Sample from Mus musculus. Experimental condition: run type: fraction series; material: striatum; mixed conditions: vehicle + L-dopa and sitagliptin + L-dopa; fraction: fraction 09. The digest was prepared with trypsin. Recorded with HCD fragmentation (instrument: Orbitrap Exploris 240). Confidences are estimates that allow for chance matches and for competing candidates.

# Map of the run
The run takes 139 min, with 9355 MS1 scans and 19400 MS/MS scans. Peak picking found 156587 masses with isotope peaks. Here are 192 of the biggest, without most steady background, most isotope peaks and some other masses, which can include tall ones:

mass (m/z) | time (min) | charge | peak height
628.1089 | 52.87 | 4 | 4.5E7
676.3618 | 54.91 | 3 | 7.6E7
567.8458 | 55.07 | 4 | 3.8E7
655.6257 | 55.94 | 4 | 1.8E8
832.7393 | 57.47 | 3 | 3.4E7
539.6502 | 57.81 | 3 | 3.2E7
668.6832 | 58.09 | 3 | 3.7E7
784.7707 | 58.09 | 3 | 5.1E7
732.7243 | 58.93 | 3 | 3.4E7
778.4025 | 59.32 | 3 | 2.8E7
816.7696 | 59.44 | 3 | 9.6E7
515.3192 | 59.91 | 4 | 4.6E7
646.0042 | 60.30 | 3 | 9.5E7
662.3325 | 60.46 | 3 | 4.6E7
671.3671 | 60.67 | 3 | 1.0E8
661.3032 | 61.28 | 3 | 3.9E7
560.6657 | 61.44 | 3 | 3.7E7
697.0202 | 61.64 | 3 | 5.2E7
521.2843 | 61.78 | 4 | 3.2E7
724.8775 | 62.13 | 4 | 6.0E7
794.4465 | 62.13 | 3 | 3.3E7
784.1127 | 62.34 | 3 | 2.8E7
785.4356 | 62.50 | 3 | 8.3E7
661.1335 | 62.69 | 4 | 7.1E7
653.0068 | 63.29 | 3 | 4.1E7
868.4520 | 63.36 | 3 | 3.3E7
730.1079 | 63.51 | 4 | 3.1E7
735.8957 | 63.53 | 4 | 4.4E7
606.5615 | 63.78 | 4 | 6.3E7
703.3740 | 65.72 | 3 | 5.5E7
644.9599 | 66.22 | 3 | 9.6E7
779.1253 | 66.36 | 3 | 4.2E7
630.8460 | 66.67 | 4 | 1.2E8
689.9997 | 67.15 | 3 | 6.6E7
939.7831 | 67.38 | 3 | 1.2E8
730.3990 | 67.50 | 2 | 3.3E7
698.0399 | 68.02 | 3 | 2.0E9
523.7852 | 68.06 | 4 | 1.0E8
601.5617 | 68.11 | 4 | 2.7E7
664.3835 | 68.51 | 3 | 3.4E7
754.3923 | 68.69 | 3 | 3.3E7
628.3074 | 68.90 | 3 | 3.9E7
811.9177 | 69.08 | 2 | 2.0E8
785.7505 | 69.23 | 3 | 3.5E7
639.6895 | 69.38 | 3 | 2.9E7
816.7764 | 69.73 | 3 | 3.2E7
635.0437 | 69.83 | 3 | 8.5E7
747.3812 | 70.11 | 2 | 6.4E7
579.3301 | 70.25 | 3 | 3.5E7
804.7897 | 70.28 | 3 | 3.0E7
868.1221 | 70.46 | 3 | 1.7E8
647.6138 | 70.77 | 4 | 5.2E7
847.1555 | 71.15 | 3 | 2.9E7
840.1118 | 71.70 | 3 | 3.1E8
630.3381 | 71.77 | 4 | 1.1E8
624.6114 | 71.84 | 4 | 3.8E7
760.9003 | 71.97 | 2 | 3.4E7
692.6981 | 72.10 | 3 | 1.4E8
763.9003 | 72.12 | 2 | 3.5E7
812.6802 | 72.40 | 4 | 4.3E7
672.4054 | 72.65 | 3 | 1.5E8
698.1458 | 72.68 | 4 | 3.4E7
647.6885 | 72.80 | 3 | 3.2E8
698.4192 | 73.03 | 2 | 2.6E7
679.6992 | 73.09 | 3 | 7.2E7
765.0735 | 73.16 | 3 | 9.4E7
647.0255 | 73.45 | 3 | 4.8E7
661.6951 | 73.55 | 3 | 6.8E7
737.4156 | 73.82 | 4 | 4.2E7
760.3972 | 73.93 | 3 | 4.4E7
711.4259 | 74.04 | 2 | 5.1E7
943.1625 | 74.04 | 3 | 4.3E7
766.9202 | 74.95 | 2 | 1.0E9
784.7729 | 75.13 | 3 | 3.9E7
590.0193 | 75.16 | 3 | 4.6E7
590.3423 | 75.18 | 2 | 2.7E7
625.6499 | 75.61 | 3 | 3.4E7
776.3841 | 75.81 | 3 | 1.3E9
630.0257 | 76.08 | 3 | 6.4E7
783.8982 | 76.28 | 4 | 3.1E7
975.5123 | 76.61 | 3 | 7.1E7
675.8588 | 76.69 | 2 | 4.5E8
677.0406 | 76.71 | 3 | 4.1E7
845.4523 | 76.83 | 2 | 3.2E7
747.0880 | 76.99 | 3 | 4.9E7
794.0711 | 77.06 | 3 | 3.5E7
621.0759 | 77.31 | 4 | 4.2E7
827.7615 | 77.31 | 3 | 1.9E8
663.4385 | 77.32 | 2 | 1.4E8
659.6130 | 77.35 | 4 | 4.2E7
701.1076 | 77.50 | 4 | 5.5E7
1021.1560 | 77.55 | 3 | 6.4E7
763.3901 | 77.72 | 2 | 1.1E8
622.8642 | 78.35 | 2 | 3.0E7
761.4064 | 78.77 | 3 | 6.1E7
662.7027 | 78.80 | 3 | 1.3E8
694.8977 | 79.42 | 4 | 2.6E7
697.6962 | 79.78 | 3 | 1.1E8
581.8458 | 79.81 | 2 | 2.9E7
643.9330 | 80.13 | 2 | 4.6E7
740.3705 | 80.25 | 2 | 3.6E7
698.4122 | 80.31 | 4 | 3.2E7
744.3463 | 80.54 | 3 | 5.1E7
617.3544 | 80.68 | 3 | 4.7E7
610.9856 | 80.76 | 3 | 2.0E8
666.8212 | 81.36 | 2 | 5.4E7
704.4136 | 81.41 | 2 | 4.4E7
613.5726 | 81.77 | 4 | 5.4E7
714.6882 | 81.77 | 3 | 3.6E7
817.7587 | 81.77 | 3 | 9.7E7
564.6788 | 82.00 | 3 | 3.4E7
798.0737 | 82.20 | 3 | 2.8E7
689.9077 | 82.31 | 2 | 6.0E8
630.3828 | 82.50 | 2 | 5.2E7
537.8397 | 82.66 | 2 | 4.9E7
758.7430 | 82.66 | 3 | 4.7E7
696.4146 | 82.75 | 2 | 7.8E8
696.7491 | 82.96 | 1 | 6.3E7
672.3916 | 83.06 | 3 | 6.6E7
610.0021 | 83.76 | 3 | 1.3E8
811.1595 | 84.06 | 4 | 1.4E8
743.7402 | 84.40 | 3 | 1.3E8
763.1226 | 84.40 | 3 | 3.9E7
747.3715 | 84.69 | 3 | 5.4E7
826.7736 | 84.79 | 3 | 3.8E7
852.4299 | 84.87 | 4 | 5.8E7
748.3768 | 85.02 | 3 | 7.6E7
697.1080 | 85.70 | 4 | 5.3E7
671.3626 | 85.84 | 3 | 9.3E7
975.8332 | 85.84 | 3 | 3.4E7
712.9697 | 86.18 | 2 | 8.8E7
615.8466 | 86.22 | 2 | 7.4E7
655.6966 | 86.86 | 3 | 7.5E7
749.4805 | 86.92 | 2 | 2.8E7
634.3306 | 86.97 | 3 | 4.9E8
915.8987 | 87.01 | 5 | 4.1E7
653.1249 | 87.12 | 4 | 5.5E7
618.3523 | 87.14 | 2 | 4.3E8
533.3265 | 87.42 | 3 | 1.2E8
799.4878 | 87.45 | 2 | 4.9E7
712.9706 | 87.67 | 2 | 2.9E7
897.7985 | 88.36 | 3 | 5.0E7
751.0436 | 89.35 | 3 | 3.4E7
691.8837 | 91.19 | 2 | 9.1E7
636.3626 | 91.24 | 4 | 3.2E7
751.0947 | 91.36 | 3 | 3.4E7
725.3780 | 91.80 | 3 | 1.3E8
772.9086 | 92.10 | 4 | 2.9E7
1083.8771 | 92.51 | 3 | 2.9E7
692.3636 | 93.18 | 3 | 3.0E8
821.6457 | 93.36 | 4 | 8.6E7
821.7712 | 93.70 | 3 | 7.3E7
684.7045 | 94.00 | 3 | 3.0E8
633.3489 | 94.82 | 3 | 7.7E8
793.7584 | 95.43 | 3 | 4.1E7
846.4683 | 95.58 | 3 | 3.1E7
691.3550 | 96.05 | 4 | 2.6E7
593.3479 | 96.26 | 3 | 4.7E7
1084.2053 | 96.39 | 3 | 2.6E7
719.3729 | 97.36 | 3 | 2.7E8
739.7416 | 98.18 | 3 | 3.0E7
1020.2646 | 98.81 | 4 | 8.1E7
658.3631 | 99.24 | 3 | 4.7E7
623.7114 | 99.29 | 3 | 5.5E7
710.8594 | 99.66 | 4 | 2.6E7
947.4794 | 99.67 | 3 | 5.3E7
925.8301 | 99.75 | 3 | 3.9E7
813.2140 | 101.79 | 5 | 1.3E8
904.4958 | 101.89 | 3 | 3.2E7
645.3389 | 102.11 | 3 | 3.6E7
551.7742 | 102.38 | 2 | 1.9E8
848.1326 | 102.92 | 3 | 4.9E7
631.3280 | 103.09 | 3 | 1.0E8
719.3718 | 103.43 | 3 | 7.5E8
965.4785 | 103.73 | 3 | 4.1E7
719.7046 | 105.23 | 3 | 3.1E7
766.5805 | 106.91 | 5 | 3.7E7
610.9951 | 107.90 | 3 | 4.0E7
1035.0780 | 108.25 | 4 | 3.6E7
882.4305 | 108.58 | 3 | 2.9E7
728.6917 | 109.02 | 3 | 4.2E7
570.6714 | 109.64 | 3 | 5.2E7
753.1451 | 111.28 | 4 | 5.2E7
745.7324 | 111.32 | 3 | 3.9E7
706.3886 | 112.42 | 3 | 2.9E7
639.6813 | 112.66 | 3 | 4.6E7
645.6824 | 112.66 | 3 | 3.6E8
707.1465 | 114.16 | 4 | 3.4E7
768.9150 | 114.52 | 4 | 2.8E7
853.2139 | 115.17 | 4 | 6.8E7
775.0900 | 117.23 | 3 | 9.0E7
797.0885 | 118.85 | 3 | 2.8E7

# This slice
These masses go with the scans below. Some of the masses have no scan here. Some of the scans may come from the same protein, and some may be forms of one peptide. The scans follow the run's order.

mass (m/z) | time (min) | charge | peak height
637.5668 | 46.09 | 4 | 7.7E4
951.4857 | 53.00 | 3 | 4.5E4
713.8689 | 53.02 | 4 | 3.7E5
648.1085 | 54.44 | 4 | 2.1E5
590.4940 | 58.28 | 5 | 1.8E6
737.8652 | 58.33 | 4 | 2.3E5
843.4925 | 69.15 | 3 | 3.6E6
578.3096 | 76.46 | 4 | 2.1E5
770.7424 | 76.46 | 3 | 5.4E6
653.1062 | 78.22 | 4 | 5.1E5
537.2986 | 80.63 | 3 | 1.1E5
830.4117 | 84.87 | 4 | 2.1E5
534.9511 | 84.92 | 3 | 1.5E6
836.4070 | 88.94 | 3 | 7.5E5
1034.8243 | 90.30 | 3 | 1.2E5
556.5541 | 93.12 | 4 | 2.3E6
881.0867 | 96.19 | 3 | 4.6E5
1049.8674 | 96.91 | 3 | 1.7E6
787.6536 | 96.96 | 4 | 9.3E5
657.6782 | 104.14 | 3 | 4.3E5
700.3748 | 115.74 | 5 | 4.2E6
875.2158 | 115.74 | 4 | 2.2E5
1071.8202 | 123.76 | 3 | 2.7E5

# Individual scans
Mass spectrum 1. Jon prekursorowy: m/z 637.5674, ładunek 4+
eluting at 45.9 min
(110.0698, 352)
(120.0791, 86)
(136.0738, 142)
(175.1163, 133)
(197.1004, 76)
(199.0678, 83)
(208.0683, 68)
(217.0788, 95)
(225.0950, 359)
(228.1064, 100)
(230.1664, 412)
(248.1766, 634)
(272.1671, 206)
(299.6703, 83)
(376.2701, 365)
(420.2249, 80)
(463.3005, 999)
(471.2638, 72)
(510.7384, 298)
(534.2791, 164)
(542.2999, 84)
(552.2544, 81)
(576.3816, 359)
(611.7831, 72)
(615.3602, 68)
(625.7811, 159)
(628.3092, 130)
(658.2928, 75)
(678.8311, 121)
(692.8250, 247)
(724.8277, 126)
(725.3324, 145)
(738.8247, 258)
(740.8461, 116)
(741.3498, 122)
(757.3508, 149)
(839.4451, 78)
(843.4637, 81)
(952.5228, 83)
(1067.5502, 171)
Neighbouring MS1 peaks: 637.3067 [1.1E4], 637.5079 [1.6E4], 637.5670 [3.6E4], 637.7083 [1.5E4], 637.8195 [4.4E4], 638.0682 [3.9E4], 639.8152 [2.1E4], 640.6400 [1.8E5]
Matched peaks:
mz,ion
110.0698,imm. H
230.1664,whole tag
376.2701,y1
420.2249,b6++
463.3005,y2
534.2791,b8++
576.3816,y3
628.3092,b10++
692.8250,b11++
740.8461,y11++
741.3498,y11++ 13C
757.3508,b12++
839.4451,b6
952.5228,b7
1067.5502,b8
First choice: (+229.16)-SHNASIIDMGEESENQLSK(+229.16)
Estimated probability: 90%
Source protein: Calcium-dependent secretion activator 1 (Cadps, Q80TJ1)

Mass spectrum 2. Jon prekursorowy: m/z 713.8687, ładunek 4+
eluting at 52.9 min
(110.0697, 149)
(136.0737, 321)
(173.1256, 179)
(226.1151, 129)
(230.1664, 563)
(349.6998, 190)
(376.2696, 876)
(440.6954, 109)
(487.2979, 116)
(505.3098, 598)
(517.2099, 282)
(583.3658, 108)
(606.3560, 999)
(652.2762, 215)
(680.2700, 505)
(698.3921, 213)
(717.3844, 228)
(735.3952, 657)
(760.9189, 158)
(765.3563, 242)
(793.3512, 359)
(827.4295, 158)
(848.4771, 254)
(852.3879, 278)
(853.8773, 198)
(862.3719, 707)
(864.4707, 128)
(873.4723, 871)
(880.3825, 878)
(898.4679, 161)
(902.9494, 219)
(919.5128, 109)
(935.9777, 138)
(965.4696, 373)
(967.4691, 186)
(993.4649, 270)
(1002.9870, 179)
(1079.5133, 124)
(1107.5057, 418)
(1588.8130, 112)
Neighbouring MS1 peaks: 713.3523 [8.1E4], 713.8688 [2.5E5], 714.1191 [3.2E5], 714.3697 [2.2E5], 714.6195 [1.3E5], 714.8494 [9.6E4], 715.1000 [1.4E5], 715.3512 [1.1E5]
Matched peaks:
mz,ion
136.0737,imm. Y
226.1151,internal PQ
230.1664,whole tag
376.2696,y1
440.6954,b7++
487.2979,y2-H2O
505.3098,y2
517.2099,b4
583.3658,internal PQK(+229.16)
606.3560,y3
652.2762,a5
680.2700,b5
698.3921,internal PQK(+229.16)D
717.3844,y4-H2O
735.3952,y4
760.9189,y9++
765.3563,a6
793.3512,b6
827.4295,internal PQK(+229.16)DE
848.4771,y5
852.3879,a7
862.3719,b7-H2O
864.4707,y11-H2O++
873.4723,y11++
880.3825,b7
898.4679,internal PQK(+229.16)DEA
902.9494,b13++
919.5128,y6
965.4696,a8
967.4691,b14++
993.4649,b8
1002.9870,b15++
1079.5133,a9
1107.5057,b9
First choice: ERAC(+57.02)YLSINPQK(+229.16)DEALETEK(+229.16)
Estimated probability: 99%
Source protein: Beta-centractin (Actr1b, Q8R5C5)

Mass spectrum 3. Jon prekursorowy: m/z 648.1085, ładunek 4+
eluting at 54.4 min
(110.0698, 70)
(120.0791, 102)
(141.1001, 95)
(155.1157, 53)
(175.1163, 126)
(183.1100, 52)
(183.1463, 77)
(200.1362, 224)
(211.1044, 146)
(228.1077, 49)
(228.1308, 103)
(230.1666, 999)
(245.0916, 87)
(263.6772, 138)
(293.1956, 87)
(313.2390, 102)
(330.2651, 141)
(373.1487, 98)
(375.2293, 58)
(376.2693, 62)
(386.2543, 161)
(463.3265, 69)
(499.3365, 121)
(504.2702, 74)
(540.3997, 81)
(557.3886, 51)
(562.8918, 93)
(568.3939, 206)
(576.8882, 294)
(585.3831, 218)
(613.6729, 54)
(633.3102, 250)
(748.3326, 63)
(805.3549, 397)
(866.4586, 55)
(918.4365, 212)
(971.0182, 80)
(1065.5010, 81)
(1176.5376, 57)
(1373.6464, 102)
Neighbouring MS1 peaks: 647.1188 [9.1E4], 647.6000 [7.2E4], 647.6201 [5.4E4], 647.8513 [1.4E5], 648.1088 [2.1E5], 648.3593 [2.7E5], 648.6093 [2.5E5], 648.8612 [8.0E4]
Matched peaks:
mz,ion
120.0791,imm. F
175.1163,y1
200.1362,a2
211.1044,b2-NH3
228.1308,b2
230.1666,whole tag
245.0916,internal PM(+15.99)
293.1956,b3++
373.1487,internal PM(+15.99)Q
375.2293,y3
504.2702,y4
557.3886,a3
568.3939,internal LK(+229.16)P
576.8882,b6++
585.3831,b3
633.3102,y5
748.3326,y6
805.3549,y7
918.4365,y8
1065.5010,y9
1176.5376,y10-NH3
1373.6464,y12-CH4SO
First choice: NLK(+229.16)PIK(+229.16)PM(+15.99)QFLGDEETVR
Estimated probability: 95%
Source protein: Phosphoglycerate mutase 1 (Pgam1, Q9DBJ1)

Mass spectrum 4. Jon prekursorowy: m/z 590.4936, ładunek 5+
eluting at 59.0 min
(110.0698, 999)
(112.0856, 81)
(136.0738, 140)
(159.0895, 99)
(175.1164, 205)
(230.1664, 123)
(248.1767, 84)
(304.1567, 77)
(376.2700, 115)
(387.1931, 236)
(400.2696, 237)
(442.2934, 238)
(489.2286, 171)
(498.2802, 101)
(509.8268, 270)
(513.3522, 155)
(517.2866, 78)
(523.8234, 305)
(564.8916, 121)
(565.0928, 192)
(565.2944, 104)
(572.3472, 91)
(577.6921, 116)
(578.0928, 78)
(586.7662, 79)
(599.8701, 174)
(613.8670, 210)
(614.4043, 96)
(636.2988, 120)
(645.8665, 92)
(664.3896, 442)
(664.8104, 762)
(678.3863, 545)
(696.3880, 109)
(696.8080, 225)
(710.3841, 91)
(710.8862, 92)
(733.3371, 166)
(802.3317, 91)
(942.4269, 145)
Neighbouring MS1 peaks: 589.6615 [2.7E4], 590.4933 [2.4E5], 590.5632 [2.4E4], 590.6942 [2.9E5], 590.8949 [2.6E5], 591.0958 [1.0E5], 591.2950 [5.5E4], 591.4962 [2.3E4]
Matched peaks:
mz,ion
110.0698,imm. H
112.0856,imm. R-NH3
136.0738,imm. Y
159.0895,imm. W
175.1164,y1
230.1664,whole tag
304.1567,y2
387.1931,y3-CH4SO
400.2696,b2
442.2934,b6++
513.3522,b3
523.8234,b7++
572.3472,b8++
577.6921,p-CH4SO^5
614.4043,b4
645.8665,b9++
664.8104,y11-CH4SO++
696.8080,y11++
710.3841,b10++
710.8862,b10++ 13C
802.3317,y6-CH4SO
First choice: (+229.16)-GLLTIRYPM(+15.99)EHGVVRDWNDM(+15.99)ER
Estimated probability: 99%
Source protein: Beta-centractin (Actr1b, Q8R5C5)

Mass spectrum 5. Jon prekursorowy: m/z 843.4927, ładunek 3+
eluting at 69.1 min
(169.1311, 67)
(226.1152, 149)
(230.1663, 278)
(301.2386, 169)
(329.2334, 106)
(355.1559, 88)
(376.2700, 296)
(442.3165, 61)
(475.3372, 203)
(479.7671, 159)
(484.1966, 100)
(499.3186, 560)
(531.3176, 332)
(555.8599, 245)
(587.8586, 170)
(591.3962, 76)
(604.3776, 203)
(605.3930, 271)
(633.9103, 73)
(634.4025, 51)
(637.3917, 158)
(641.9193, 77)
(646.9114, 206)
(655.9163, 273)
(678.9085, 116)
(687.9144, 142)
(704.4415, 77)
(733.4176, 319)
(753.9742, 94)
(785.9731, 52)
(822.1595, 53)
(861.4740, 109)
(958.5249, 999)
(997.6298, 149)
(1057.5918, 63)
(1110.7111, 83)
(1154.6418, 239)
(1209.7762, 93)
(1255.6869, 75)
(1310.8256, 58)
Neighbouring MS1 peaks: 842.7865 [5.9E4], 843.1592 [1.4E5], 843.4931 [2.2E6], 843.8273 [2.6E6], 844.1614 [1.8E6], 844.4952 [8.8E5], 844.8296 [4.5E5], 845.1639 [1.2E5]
Matched peaks:
mz,ion
226.1152,internal PQ
230.1663,whole tag
301.2386,a1
329.2334,b1
355.1559,internal PQE
376.2700,y1
442.3165,b2
475.3372,y2
479.7671,y6++
484.1966,internal PQEE
531.3176,b5++
587.8586,b6++
604.3776,y3
637.3917,b7++
678.9085,b8-H2O++
687.9144,b8++
733.4176,y4
785.9731,b10++
822.1595,p-CH4SO+++
861.4740,y5
958.5249,y6
997.6298,b5-CH4SO
1057.5918,y7
1110.7111,b6-CH4SO
1154.6418,y8
1209.7762,b7-CH4SO
1255.6869,y9
1310.8256,b8-CH4SO
First choice: (+229.16)-VLM(+15.99)K(+229.16)DIVTPVPQEEVK(+229.16)
Estimated probability: 99%
Source protein: Calcium-dependent secretion activator 1 (Cadps, Q80TJ1)

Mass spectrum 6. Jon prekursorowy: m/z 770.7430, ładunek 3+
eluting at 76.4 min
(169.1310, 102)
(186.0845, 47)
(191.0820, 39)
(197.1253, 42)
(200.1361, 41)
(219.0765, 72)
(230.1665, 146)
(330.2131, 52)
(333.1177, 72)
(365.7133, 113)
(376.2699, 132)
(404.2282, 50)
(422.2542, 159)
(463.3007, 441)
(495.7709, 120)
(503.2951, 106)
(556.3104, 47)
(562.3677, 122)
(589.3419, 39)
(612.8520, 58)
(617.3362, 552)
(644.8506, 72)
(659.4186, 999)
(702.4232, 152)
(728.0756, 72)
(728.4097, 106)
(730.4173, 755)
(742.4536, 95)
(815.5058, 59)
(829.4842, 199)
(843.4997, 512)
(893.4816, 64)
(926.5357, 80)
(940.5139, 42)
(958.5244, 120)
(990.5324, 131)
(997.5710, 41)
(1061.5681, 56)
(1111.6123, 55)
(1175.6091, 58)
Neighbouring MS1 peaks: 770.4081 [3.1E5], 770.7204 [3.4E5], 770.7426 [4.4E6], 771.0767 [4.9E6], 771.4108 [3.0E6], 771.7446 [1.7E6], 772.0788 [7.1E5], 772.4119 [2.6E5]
Matched peaks:
mz,ion
169.1310,internal PV-CO
186.0845,internal AN
191.0820,internal M(+15.99)A-CO
197.1253,internal PV
219.0765,internal M(+15.99)A
230.1665,whole tag
330.2131,y4++
333.1177,internal M(+15.99)AN
376.2699,y1
404.2282,b2
463.3007,y2
503.2951,b3
562.3677,y3
589.3419,a4
617.3362,b4
659.4186,y4
702.4232,a5
730.4173,b5
742.4536,y5-CH4SO
815.5058,a6
829.4842,y6-CH4SO
843.4997,b6
893.4816,y6
926.5357,b7-CH4SO
958.5244,y7-CH4SO
990.5324,b7
997.5710,b8-CH4SO
1061.5681,b8
1111.6123,b9-CH4SO
1175.6091,b9
First choice: (+229.16)-SSVNLLM(+15.99)ANLESM(+15.99)PVSK(+229.16)
Estimated probability: 99%
Source protein: Calcium-dependent secretion activator 1 (Cadps, Q80TJ1)

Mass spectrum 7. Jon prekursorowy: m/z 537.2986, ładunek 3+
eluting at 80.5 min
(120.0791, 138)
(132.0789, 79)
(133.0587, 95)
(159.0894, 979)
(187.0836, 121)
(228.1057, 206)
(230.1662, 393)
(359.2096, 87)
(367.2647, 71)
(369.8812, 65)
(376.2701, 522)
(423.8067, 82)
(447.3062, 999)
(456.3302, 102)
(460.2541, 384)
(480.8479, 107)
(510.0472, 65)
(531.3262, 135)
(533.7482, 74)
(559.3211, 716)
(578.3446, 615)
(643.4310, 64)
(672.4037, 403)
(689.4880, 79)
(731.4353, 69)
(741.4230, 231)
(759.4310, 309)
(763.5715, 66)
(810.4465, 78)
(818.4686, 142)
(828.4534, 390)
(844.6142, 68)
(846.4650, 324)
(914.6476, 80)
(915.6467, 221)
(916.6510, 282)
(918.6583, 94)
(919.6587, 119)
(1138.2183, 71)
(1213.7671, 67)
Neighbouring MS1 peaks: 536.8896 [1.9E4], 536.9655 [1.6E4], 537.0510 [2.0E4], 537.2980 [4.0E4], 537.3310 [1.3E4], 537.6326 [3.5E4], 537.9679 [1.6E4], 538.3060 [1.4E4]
Matched peaks:
mz,ion
159.0894,imm. W
230.1662,whole tag
359.2096,b1
376.2701,y1
447.3062,y2
460.2541,b2
531.3262,a3
559.3211,b3
578.3446,y3
672.4037,b4
731.4353,a5
741.4230,b5-H2O
759.4310,b5
818.4686,a6
828.4534,b6-H2O
846.4650,b6
First choice: (+229.16)-ETVLSSWMAK(+229.16)
Estimated probability: 99%
Source protein: Calcium-dependent secretion activator 1 (Cadps, Q80TJ1)

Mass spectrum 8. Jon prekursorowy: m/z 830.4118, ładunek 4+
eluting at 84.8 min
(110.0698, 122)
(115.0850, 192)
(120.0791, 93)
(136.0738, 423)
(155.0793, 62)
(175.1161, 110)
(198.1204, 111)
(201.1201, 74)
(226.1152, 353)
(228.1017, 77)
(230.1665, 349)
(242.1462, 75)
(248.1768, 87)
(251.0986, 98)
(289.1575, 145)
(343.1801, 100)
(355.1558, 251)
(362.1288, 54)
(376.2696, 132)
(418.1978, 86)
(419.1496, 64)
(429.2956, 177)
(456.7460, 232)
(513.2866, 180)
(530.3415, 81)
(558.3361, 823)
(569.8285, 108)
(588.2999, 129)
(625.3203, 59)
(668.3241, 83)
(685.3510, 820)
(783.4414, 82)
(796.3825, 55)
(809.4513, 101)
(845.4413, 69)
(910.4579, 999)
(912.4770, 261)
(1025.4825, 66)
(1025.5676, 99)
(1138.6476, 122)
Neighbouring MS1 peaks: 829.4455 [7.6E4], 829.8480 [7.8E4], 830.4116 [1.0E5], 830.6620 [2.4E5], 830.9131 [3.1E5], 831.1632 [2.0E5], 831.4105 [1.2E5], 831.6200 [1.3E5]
Matched peaks:
mz,ion
136.0738,imm. Y
155.0793,internal PG
175.1161,y1
198.1204,internal PQ-CO
201.1201,internal TV
226.1152,internal PQ
230.1665,whole tag
242.1462,internal LQ
289.1575,y3
343.1801,y7++
355.1558,internal EPQ
418.1978,y4
429.2956,b2
456.7460,b6++
513.2866,b7++
530.3415,a3
558.3361,b3
569.8285,b8++
588.2999,y6
668.3241,y7-NH3
685.3510,y7
783.4414,b5
796.3825,y8-NH3
910.4579,y9
912.4770,b6
1025.4825,y10
1025.5676,b7
1138.6476,b8
First choice: K(+229.16)AEPQELLQLDGYTVDYTDPQPGLEGGR
Estimated probability: 80%
Runners-up: (+229.16)-KAEPQELLQLDGYTVDYTDPQPGLEGGR (confidence 5%)
Source protein: Calcium-dependent secretion activator 1 (Cadps, Q80TJ1)

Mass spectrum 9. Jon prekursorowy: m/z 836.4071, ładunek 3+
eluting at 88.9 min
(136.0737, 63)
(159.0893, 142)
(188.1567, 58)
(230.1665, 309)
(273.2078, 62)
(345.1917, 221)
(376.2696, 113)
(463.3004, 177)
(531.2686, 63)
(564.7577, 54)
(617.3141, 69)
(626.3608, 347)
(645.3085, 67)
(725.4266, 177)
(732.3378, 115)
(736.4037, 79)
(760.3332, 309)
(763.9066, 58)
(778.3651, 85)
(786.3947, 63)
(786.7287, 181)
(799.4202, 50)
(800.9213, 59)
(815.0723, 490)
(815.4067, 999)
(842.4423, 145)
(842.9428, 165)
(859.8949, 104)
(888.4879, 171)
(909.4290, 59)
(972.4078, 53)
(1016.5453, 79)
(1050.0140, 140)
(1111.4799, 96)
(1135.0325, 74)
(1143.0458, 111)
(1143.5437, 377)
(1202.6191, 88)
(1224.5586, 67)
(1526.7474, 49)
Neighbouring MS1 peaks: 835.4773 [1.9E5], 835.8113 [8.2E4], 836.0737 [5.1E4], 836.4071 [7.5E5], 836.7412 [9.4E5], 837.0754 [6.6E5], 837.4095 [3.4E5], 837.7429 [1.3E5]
Matched peaks:
mz,ion
136.0737,imm. Y
159.0893,imm. W
230.1665,whole tag
345.1917,b1
376.2696,y1
463.3004,y2
531.2686,b2
617.3141,a3
626.3608,y3
645.3085,b3
725.4266,y4
732.3378,a4
736.4037,y9++
760.3332,b4
800.9213,y10++
815.0723,p-CH4SO+++
815.4067,p-CH4SO+++ 13C
888.4879,y5
972.4078,b6-CH4SO
1016.5453,y6
1202.6191,y7
First choice: (+229.16)-DWNDM(+15.99)ERIWQYVYSK(+229.16)
Estimated probability: 99%
Source protein: Beta-centractin (Actr1b, Q8R5C5) (or a close relative)

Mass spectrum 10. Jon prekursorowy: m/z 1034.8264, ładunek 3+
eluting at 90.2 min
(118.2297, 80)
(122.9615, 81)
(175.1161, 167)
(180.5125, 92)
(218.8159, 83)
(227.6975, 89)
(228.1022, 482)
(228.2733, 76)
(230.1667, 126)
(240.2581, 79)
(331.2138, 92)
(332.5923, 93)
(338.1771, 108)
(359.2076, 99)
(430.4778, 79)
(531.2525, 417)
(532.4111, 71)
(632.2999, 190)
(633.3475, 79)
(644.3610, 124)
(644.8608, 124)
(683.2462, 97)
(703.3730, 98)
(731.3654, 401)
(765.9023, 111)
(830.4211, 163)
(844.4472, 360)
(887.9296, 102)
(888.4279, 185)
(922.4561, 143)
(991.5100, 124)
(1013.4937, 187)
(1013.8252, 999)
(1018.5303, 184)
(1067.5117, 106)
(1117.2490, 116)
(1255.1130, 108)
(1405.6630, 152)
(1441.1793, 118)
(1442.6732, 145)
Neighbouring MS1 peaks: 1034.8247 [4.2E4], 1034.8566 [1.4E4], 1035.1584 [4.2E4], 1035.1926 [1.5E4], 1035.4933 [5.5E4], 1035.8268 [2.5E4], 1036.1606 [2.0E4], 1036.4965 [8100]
Matched peaks:
mz,ion
175.1161,y1
230.1667,whole tag
331.2138,a1
338.1771,y2
359.2076,b1
531.2525,b3
632.2999,b4
703.3730,a5
731.3654,b5
844.4472,b6
991.5100,b7
1013.4937,p-CH4SO+++
1018.5303,y8-CH4SO
1067.5117,b17++
First choice: (+229.16)-EGDTVIFASDDEQDRILWVQAM(+15.99)YR
Estimated probability: 90%
Source protein: Calcium-dependent secretion activator 1 (Cadps, Q80TJ1) (or a close relative)

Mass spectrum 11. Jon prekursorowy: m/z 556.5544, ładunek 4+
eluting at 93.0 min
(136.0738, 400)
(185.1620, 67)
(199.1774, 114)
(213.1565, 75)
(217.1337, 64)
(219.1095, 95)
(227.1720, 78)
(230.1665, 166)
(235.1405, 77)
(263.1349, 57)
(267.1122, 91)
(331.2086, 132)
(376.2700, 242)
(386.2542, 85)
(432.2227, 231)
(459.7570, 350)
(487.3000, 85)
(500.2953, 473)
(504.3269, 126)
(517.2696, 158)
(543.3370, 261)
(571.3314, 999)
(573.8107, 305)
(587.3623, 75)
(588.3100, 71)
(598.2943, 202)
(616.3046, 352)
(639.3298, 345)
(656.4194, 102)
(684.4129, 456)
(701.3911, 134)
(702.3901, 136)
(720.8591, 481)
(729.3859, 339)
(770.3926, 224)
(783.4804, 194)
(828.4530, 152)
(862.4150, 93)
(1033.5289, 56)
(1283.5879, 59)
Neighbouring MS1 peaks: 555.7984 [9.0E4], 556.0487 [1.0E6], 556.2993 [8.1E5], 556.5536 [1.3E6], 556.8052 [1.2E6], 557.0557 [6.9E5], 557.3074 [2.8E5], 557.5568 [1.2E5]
Matched peaks:
mz,ion
136.0738,imm. Y
185.1620,internal IV-CO
213.1565,internal IV
230.1665,whole tag
235.1405,internal VY-CO
263.1349,internal VY
331.2086,y3++
376.2700,y1
386.2542,b2
459.7570,y6++
487.3000,y2-H2O
500.2953,b3
517.2696,y7++
543.3370,a4
571.3314,b4
573.8107,y8++
639.3298,y9++
656.4194,a5
684.4129,b5
720.8591,y10++
770.3926,y11++
783.4804,b6
1033.5289,y7
First choice: (+229.16)-GVNAIVYMIDAADREK(+229.16)
Estimated probability: 99%
Source protein: ADP-ribosylation factor-like protein 8B (Arl8b, Q9CQW2)

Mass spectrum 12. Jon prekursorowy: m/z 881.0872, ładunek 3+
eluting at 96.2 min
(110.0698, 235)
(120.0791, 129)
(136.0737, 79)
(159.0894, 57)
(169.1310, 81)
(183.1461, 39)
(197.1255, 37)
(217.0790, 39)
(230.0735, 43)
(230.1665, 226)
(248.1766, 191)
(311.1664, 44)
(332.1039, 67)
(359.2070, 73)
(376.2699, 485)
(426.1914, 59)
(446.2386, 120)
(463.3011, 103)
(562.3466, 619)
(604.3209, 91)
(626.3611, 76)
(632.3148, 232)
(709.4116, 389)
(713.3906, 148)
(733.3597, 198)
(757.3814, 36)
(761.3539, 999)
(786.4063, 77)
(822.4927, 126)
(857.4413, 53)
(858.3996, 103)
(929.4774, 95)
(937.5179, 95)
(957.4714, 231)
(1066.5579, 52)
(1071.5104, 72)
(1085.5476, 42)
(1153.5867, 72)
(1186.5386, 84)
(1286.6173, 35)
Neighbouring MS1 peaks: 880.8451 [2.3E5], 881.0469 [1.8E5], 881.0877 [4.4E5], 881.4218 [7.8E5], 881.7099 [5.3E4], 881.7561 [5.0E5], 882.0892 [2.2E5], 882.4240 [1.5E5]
Matched peaks:
mz,ion
120.0791,imm. F
159.0894,imm. W
169.1310,internal PV-CO
197.1255,internal PV
217.0790,internal SE
230.0735,internal NN(+0.98)
230.1665,whole tag
311.1664,internal PVN
332.1039,internal SED
359.2070,b1
376.2699,y1
426.1914,internal PVNN(+0.98)
446.2386,b2
562.3466,y2
604.3209,a3
632.3148,b3
709.4116,y3
733.3597,a4
761.3539,b4
822.4927,y4
858.3996,b5
929.4774,a6
937.5179,y5
957.4714,b6
1066.5579,y6
1071.5104,b7
1153.5867,y7
1186.5386,b8
First choice: (+229.16)-ESWEPVNN(+0.98)GSGTSEDLFWK(+229.16)
Estimated probability: 98%
Source protein: a variant or close relative of Calcium-dependent secretion activator 1 (Cadps, Q80TJ1)

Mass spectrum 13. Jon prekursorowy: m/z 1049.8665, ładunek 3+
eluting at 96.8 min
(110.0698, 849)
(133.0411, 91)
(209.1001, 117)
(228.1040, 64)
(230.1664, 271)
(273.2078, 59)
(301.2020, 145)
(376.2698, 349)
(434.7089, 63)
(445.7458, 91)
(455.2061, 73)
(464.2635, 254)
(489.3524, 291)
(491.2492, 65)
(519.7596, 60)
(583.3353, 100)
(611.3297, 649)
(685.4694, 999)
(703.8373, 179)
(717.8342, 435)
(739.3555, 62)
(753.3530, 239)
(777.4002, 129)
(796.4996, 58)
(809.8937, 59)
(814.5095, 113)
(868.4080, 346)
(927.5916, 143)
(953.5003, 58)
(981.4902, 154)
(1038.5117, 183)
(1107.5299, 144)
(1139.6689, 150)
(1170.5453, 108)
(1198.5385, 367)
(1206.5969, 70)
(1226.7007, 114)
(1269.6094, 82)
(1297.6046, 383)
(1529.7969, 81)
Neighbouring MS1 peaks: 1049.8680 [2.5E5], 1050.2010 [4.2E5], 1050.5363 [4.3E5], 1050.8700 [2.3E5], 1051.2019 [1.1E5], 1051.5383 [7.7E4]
Matched peaks:
mz,ion
110.0698,imm. H
133.0411,imm. C(cam)
209.1001,internal HA
230.1664,whole tag
273.2078,a1
301.2020,b1
376.2698,y1
455.2061,internal PDLE
464.2635,b2
489.3524,y2
583.3353,a3
611.3297,b3
685.4694,y4
717.8342,b10++
753.3530,b11++
796.4996,y5-H2O
809.8937,b12++
814.5095,y5
868.4080,b5
927.5916,y6
953.5003,a6
981.4902,b6
1038.5117,b7
1139.6689,y8
1170.5453,a8
1198.5385,b8
1226.7007,y9
1269.6094,a9
1297.6046,b9
1529.7969,y12
First choice: (+229.16)-AYFPC(+57.02)IGC(+57.02)VHAISTDSPDLEPVLK(+229.16)
Estimated probability: 99%
Source protein: Kininogen-1 (Kng1, O08677)

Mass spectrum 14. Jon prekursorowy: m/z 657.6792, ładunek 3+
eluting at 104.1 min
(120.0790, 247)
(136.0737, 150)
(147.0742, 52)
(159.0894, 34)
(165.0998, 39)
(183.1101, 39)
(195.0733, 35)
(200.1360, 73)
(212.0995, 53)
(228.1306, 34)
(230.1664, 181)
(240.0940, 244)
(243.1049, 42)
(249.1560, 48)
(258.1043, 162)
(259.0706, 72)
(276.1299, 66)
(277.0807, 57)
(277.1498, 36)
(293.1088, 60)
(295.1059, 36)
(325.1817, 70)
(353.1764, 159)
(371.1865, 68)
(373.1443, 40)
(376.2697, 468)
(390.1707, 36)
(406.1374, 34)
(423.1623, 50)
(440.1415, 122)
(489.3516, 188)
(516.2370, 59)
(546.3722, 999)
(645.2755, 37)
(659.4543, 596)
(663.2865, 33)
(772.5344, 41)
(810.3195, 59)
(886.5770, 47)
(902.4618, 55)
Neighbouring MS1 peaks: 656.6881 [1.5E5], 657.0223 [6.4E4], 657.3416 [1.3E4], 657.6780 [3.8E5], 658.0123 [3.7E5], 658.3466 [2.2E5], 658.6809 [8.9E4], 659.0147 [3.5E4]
Matched peaks:
mz,ion
120.0790,imm. F
136.0737,imm. Y
200.1360,internal NI-CO
228.1306,internal NI
230.1664,whole tag
240.0940,b2-H2O
243.1049,internal QN
249.1560,internal LY-CO
258.1043,b2
259.0706,internal EM(+15.99)-H2O
276.1299,internal FQ
277.0807,internal EM(+15.99)
277.1498,internal LY
293.1088,internal YE
295.1059,internal M(+15.99)F
353.1764,b3-H2O
371.1865,b3
376.2697,y1
390.1707,internal FQN
423.1623,internal M(+15.99)FQ
440.1415,internal YEM(+15.99)
489.3516,y2
516.2370,b4-H2O
546.3722,y3
645.2755,b5-H2O
659.4543,y4
663.2865,b5
772.5344,y5
810.3195,b6
886.5770,y6
First choice: EQLYEM(+15.99)FQNILGIK(+229.16)
Estimated probability: 99%
Source protein: Calcium-dependent secretion activator 1 (Cadps, Q80TJ1)

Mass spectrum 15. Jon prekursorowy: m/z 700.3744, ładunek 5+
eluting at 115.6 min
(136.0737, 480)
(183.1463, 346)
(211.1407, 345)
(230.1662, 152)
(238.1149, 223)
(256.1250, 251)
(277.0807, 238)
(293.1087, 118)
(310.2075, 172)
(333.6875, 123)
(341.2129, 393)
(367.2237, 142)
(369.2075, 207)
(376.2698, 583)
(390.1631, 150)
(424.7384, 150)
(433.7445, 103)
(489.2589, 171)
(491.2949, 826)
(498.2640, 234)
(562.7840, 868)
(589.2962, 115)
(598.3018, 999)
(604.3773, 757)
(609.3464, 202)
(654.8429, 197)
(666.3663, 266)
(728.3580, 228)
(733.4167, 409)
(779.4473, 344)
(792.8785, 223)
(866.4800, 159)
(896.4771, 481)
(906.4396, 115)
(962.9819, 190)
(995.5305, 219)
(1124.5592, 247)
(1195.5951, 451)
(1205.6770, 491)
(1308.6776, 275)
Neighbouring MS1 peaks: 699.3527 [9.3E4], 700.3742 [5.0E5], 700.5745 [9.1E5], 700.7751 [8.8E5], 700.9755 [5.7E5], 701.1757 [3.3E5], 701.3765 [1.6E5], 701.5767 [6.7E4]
Matched peaks:
mz,ion
136.0737,imm. Y
183.1463,internal LP-CO
211.1407,internal LP
230.1662,whole tag
238.1149,internal PTG-H2O
256.1250,internal PTG
277.0807,internal M(+15.99)E
293.1087,internal YE
310.2075,internal PIV
333.6875,b4++
341.2129,internal LNL
367.2237,b1
369.2075,internal LPTG
376.2698,y1
390.1631,internal IM(+15.99)E
424.7384,b6-H2O++
433.7445,b6++
489.2589,b7-H2O++
491.2949,y2
498.2640,b7++
562.7840,b8++
589.2962,b9-H2O++
598.3018,b9++
604.3773,y3
609.3464,b3
654.8429,b10++
666.3663,b4
728.3580,b11++
733.4167,y4
779.4473,b5
792.8785,b12++
866.4800,b6
896.4771,y5
906.4396,b14++
962.9819,b15++
1124.5592,b8
1195.5951,b9
1205.6770,y8
1308.6776,b10
First choice: (+229.16)-HLEGLSEEAIM(+15.99)ELNLPTGIPIVYELDK(+229.16)
Estimated probability: 99%
Source protein: Phosphoglycerate mutase 1 (Pgam1, Q9DBJ1)

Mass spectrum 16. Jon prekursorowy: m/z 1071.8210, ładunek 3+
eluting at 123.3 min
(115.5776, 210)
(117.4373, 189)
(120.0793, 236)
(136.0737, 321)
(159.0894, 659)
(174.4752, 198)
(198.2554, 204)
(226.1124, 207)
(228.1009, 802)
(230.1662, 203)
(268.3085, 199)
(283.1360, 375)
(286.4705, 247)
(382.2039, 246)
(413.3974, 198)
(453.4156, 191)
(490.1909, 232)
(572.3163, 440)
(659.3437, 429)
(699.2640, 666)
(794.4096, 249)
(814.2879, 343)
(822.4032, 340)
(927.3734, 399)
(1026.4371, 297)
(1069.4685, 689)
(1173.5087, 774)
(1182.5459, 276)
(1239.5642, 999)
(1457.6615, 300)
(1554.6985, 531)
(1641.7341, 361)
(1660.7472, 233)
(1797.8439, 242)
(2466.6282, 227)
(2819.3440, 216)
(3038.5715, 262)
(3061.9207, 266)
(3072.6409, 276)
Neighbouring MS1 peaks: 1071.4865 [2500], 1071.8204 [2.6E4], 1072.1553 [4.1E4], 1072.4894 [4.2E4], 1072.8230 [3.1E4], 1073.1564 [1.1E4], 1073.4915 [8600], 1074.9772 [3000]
Matched peaks: no assignments
First choice: none found

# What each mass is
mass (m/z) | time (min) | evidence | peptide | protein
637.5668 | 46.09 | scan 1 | (+229.16)-SHNASIIDMGEESENQLSK(+229.16) | Cadps
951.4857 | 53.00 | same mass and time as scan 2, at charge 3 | ERAC(+57.02)YLSINPQK(+229.16)DEALETEK(+229.16) | Actr1b
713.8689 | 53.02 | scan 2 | ERAC(+57.02)YLSINPQK(+229.16)DEALETEK(+229.16) | Actr1b
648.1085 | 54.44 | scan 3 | NLK(+229.16)PIK(+229.16)PM(+15.99)QFLGDEETVR | Pgam1
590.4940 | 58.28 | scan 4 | (+229.16)-GLLTIRYPM(+15.99)EHGVVRDWNDM(+15.99)ER | Actr1b
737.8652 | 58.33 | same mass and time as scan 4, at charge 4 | (+229.16)-GLLTIRYPM(+15.99)EHGVVRDWNDM(+15.99)ER | Actr1b
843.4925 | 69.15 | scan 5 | (+229.16)-VLM(+15.99)K(+229.16)DIVTPVPQEEVK(+229.16) | Cadps
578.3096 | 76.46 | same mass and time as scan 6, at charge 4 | (+229.16)-SSVNLLM(+15.99)ANLESM(+15.99)PVSK(+229.16) | Cadps
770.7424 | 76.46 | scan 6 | (+229.16)-SSVNLLM(+15.99)ANLESM(+15.99)PVSK(+229.16) | Cadps
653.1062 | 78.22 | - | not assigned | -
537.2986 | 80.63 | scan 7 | (+229.16)-ETVLSSWMAK(+229.16) | Cadps
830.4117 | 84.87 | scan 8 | K(+229.16)AEPQELLQLDGYTVDYTDPQPGLEGGR (site uncertain) | Cadps
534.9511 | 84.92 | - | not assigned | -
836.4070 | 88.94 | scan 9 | (+229.16)-DWNDM(+15.99)ERIWQYVYSK(+229.16) | Actr1b (or a close relative)
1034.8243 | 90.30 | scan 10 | (+229.16)-EGDTVIFASDDEQDRILWVQAM(+15.99)YR | Cadps (or a close relative)
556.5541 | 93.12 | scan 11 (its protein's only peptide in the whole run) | (+229.16)-GVNAIVYMIDAADREK(+229.16) | Arl8b (rests on one peptide)
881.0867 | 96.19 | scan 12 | (+229.16)-ESWEPVNN(+0.98)GSGTSEDLFWK(+229.16) | a variant or close relative of Cadps
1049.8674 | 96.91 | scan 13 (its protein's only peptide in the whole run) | (+229.16)-AYFPC(+57.02)IGC(+57.02)VHAISTDSPDLEPVLK(+229.16) | Kng1 (rests on one peptide)
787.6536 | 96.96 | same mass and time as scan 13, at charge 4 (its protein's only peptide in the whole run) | (+229.16)-AYFPC(+57.02)IGC(+57.02)VHAISTDSPDLEPVLK(+229.16) | Kng1 (rests on one peptide)
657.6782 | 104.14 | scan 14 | EQLYEM(+15.99)FQNILGIK(+229.16) | Cadps
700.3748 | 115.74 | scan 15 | (+229.16)-HLEGLSEEAIM(+15.99)ELNLPTGIPIVYELDK(+229.16) | Pgam1
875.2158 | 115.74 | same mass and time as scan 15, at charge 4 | (+229.16)-HLEGLSEEAIM(+15.99)ELNLPTGIPIVYELDK(+229.16) | Pgam1
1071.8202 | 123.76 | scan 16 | not assigned | -

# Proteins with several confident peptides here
- Scans 1, 5, 6, 7, 8, 10, 12 and 14: 8 peptides of Calcium-dependent secretion activator 1 (Cadps, Q80TJ1) or of its close relatives.
- Scans 2, 4 and 9: 3 peptides of Beta-centractin (Actr1b, Q8R5C5). These scans cover residues 67-96 and 219-238 of its 376 residues. 1 of the peptides could also come from a close relative.
- Scans 3 and 15: 2 peptides of Phosphoglycerate mutase 1 (Pgam1, Q9DBJ1). These scans cover residues 196-240 of its 254 residues.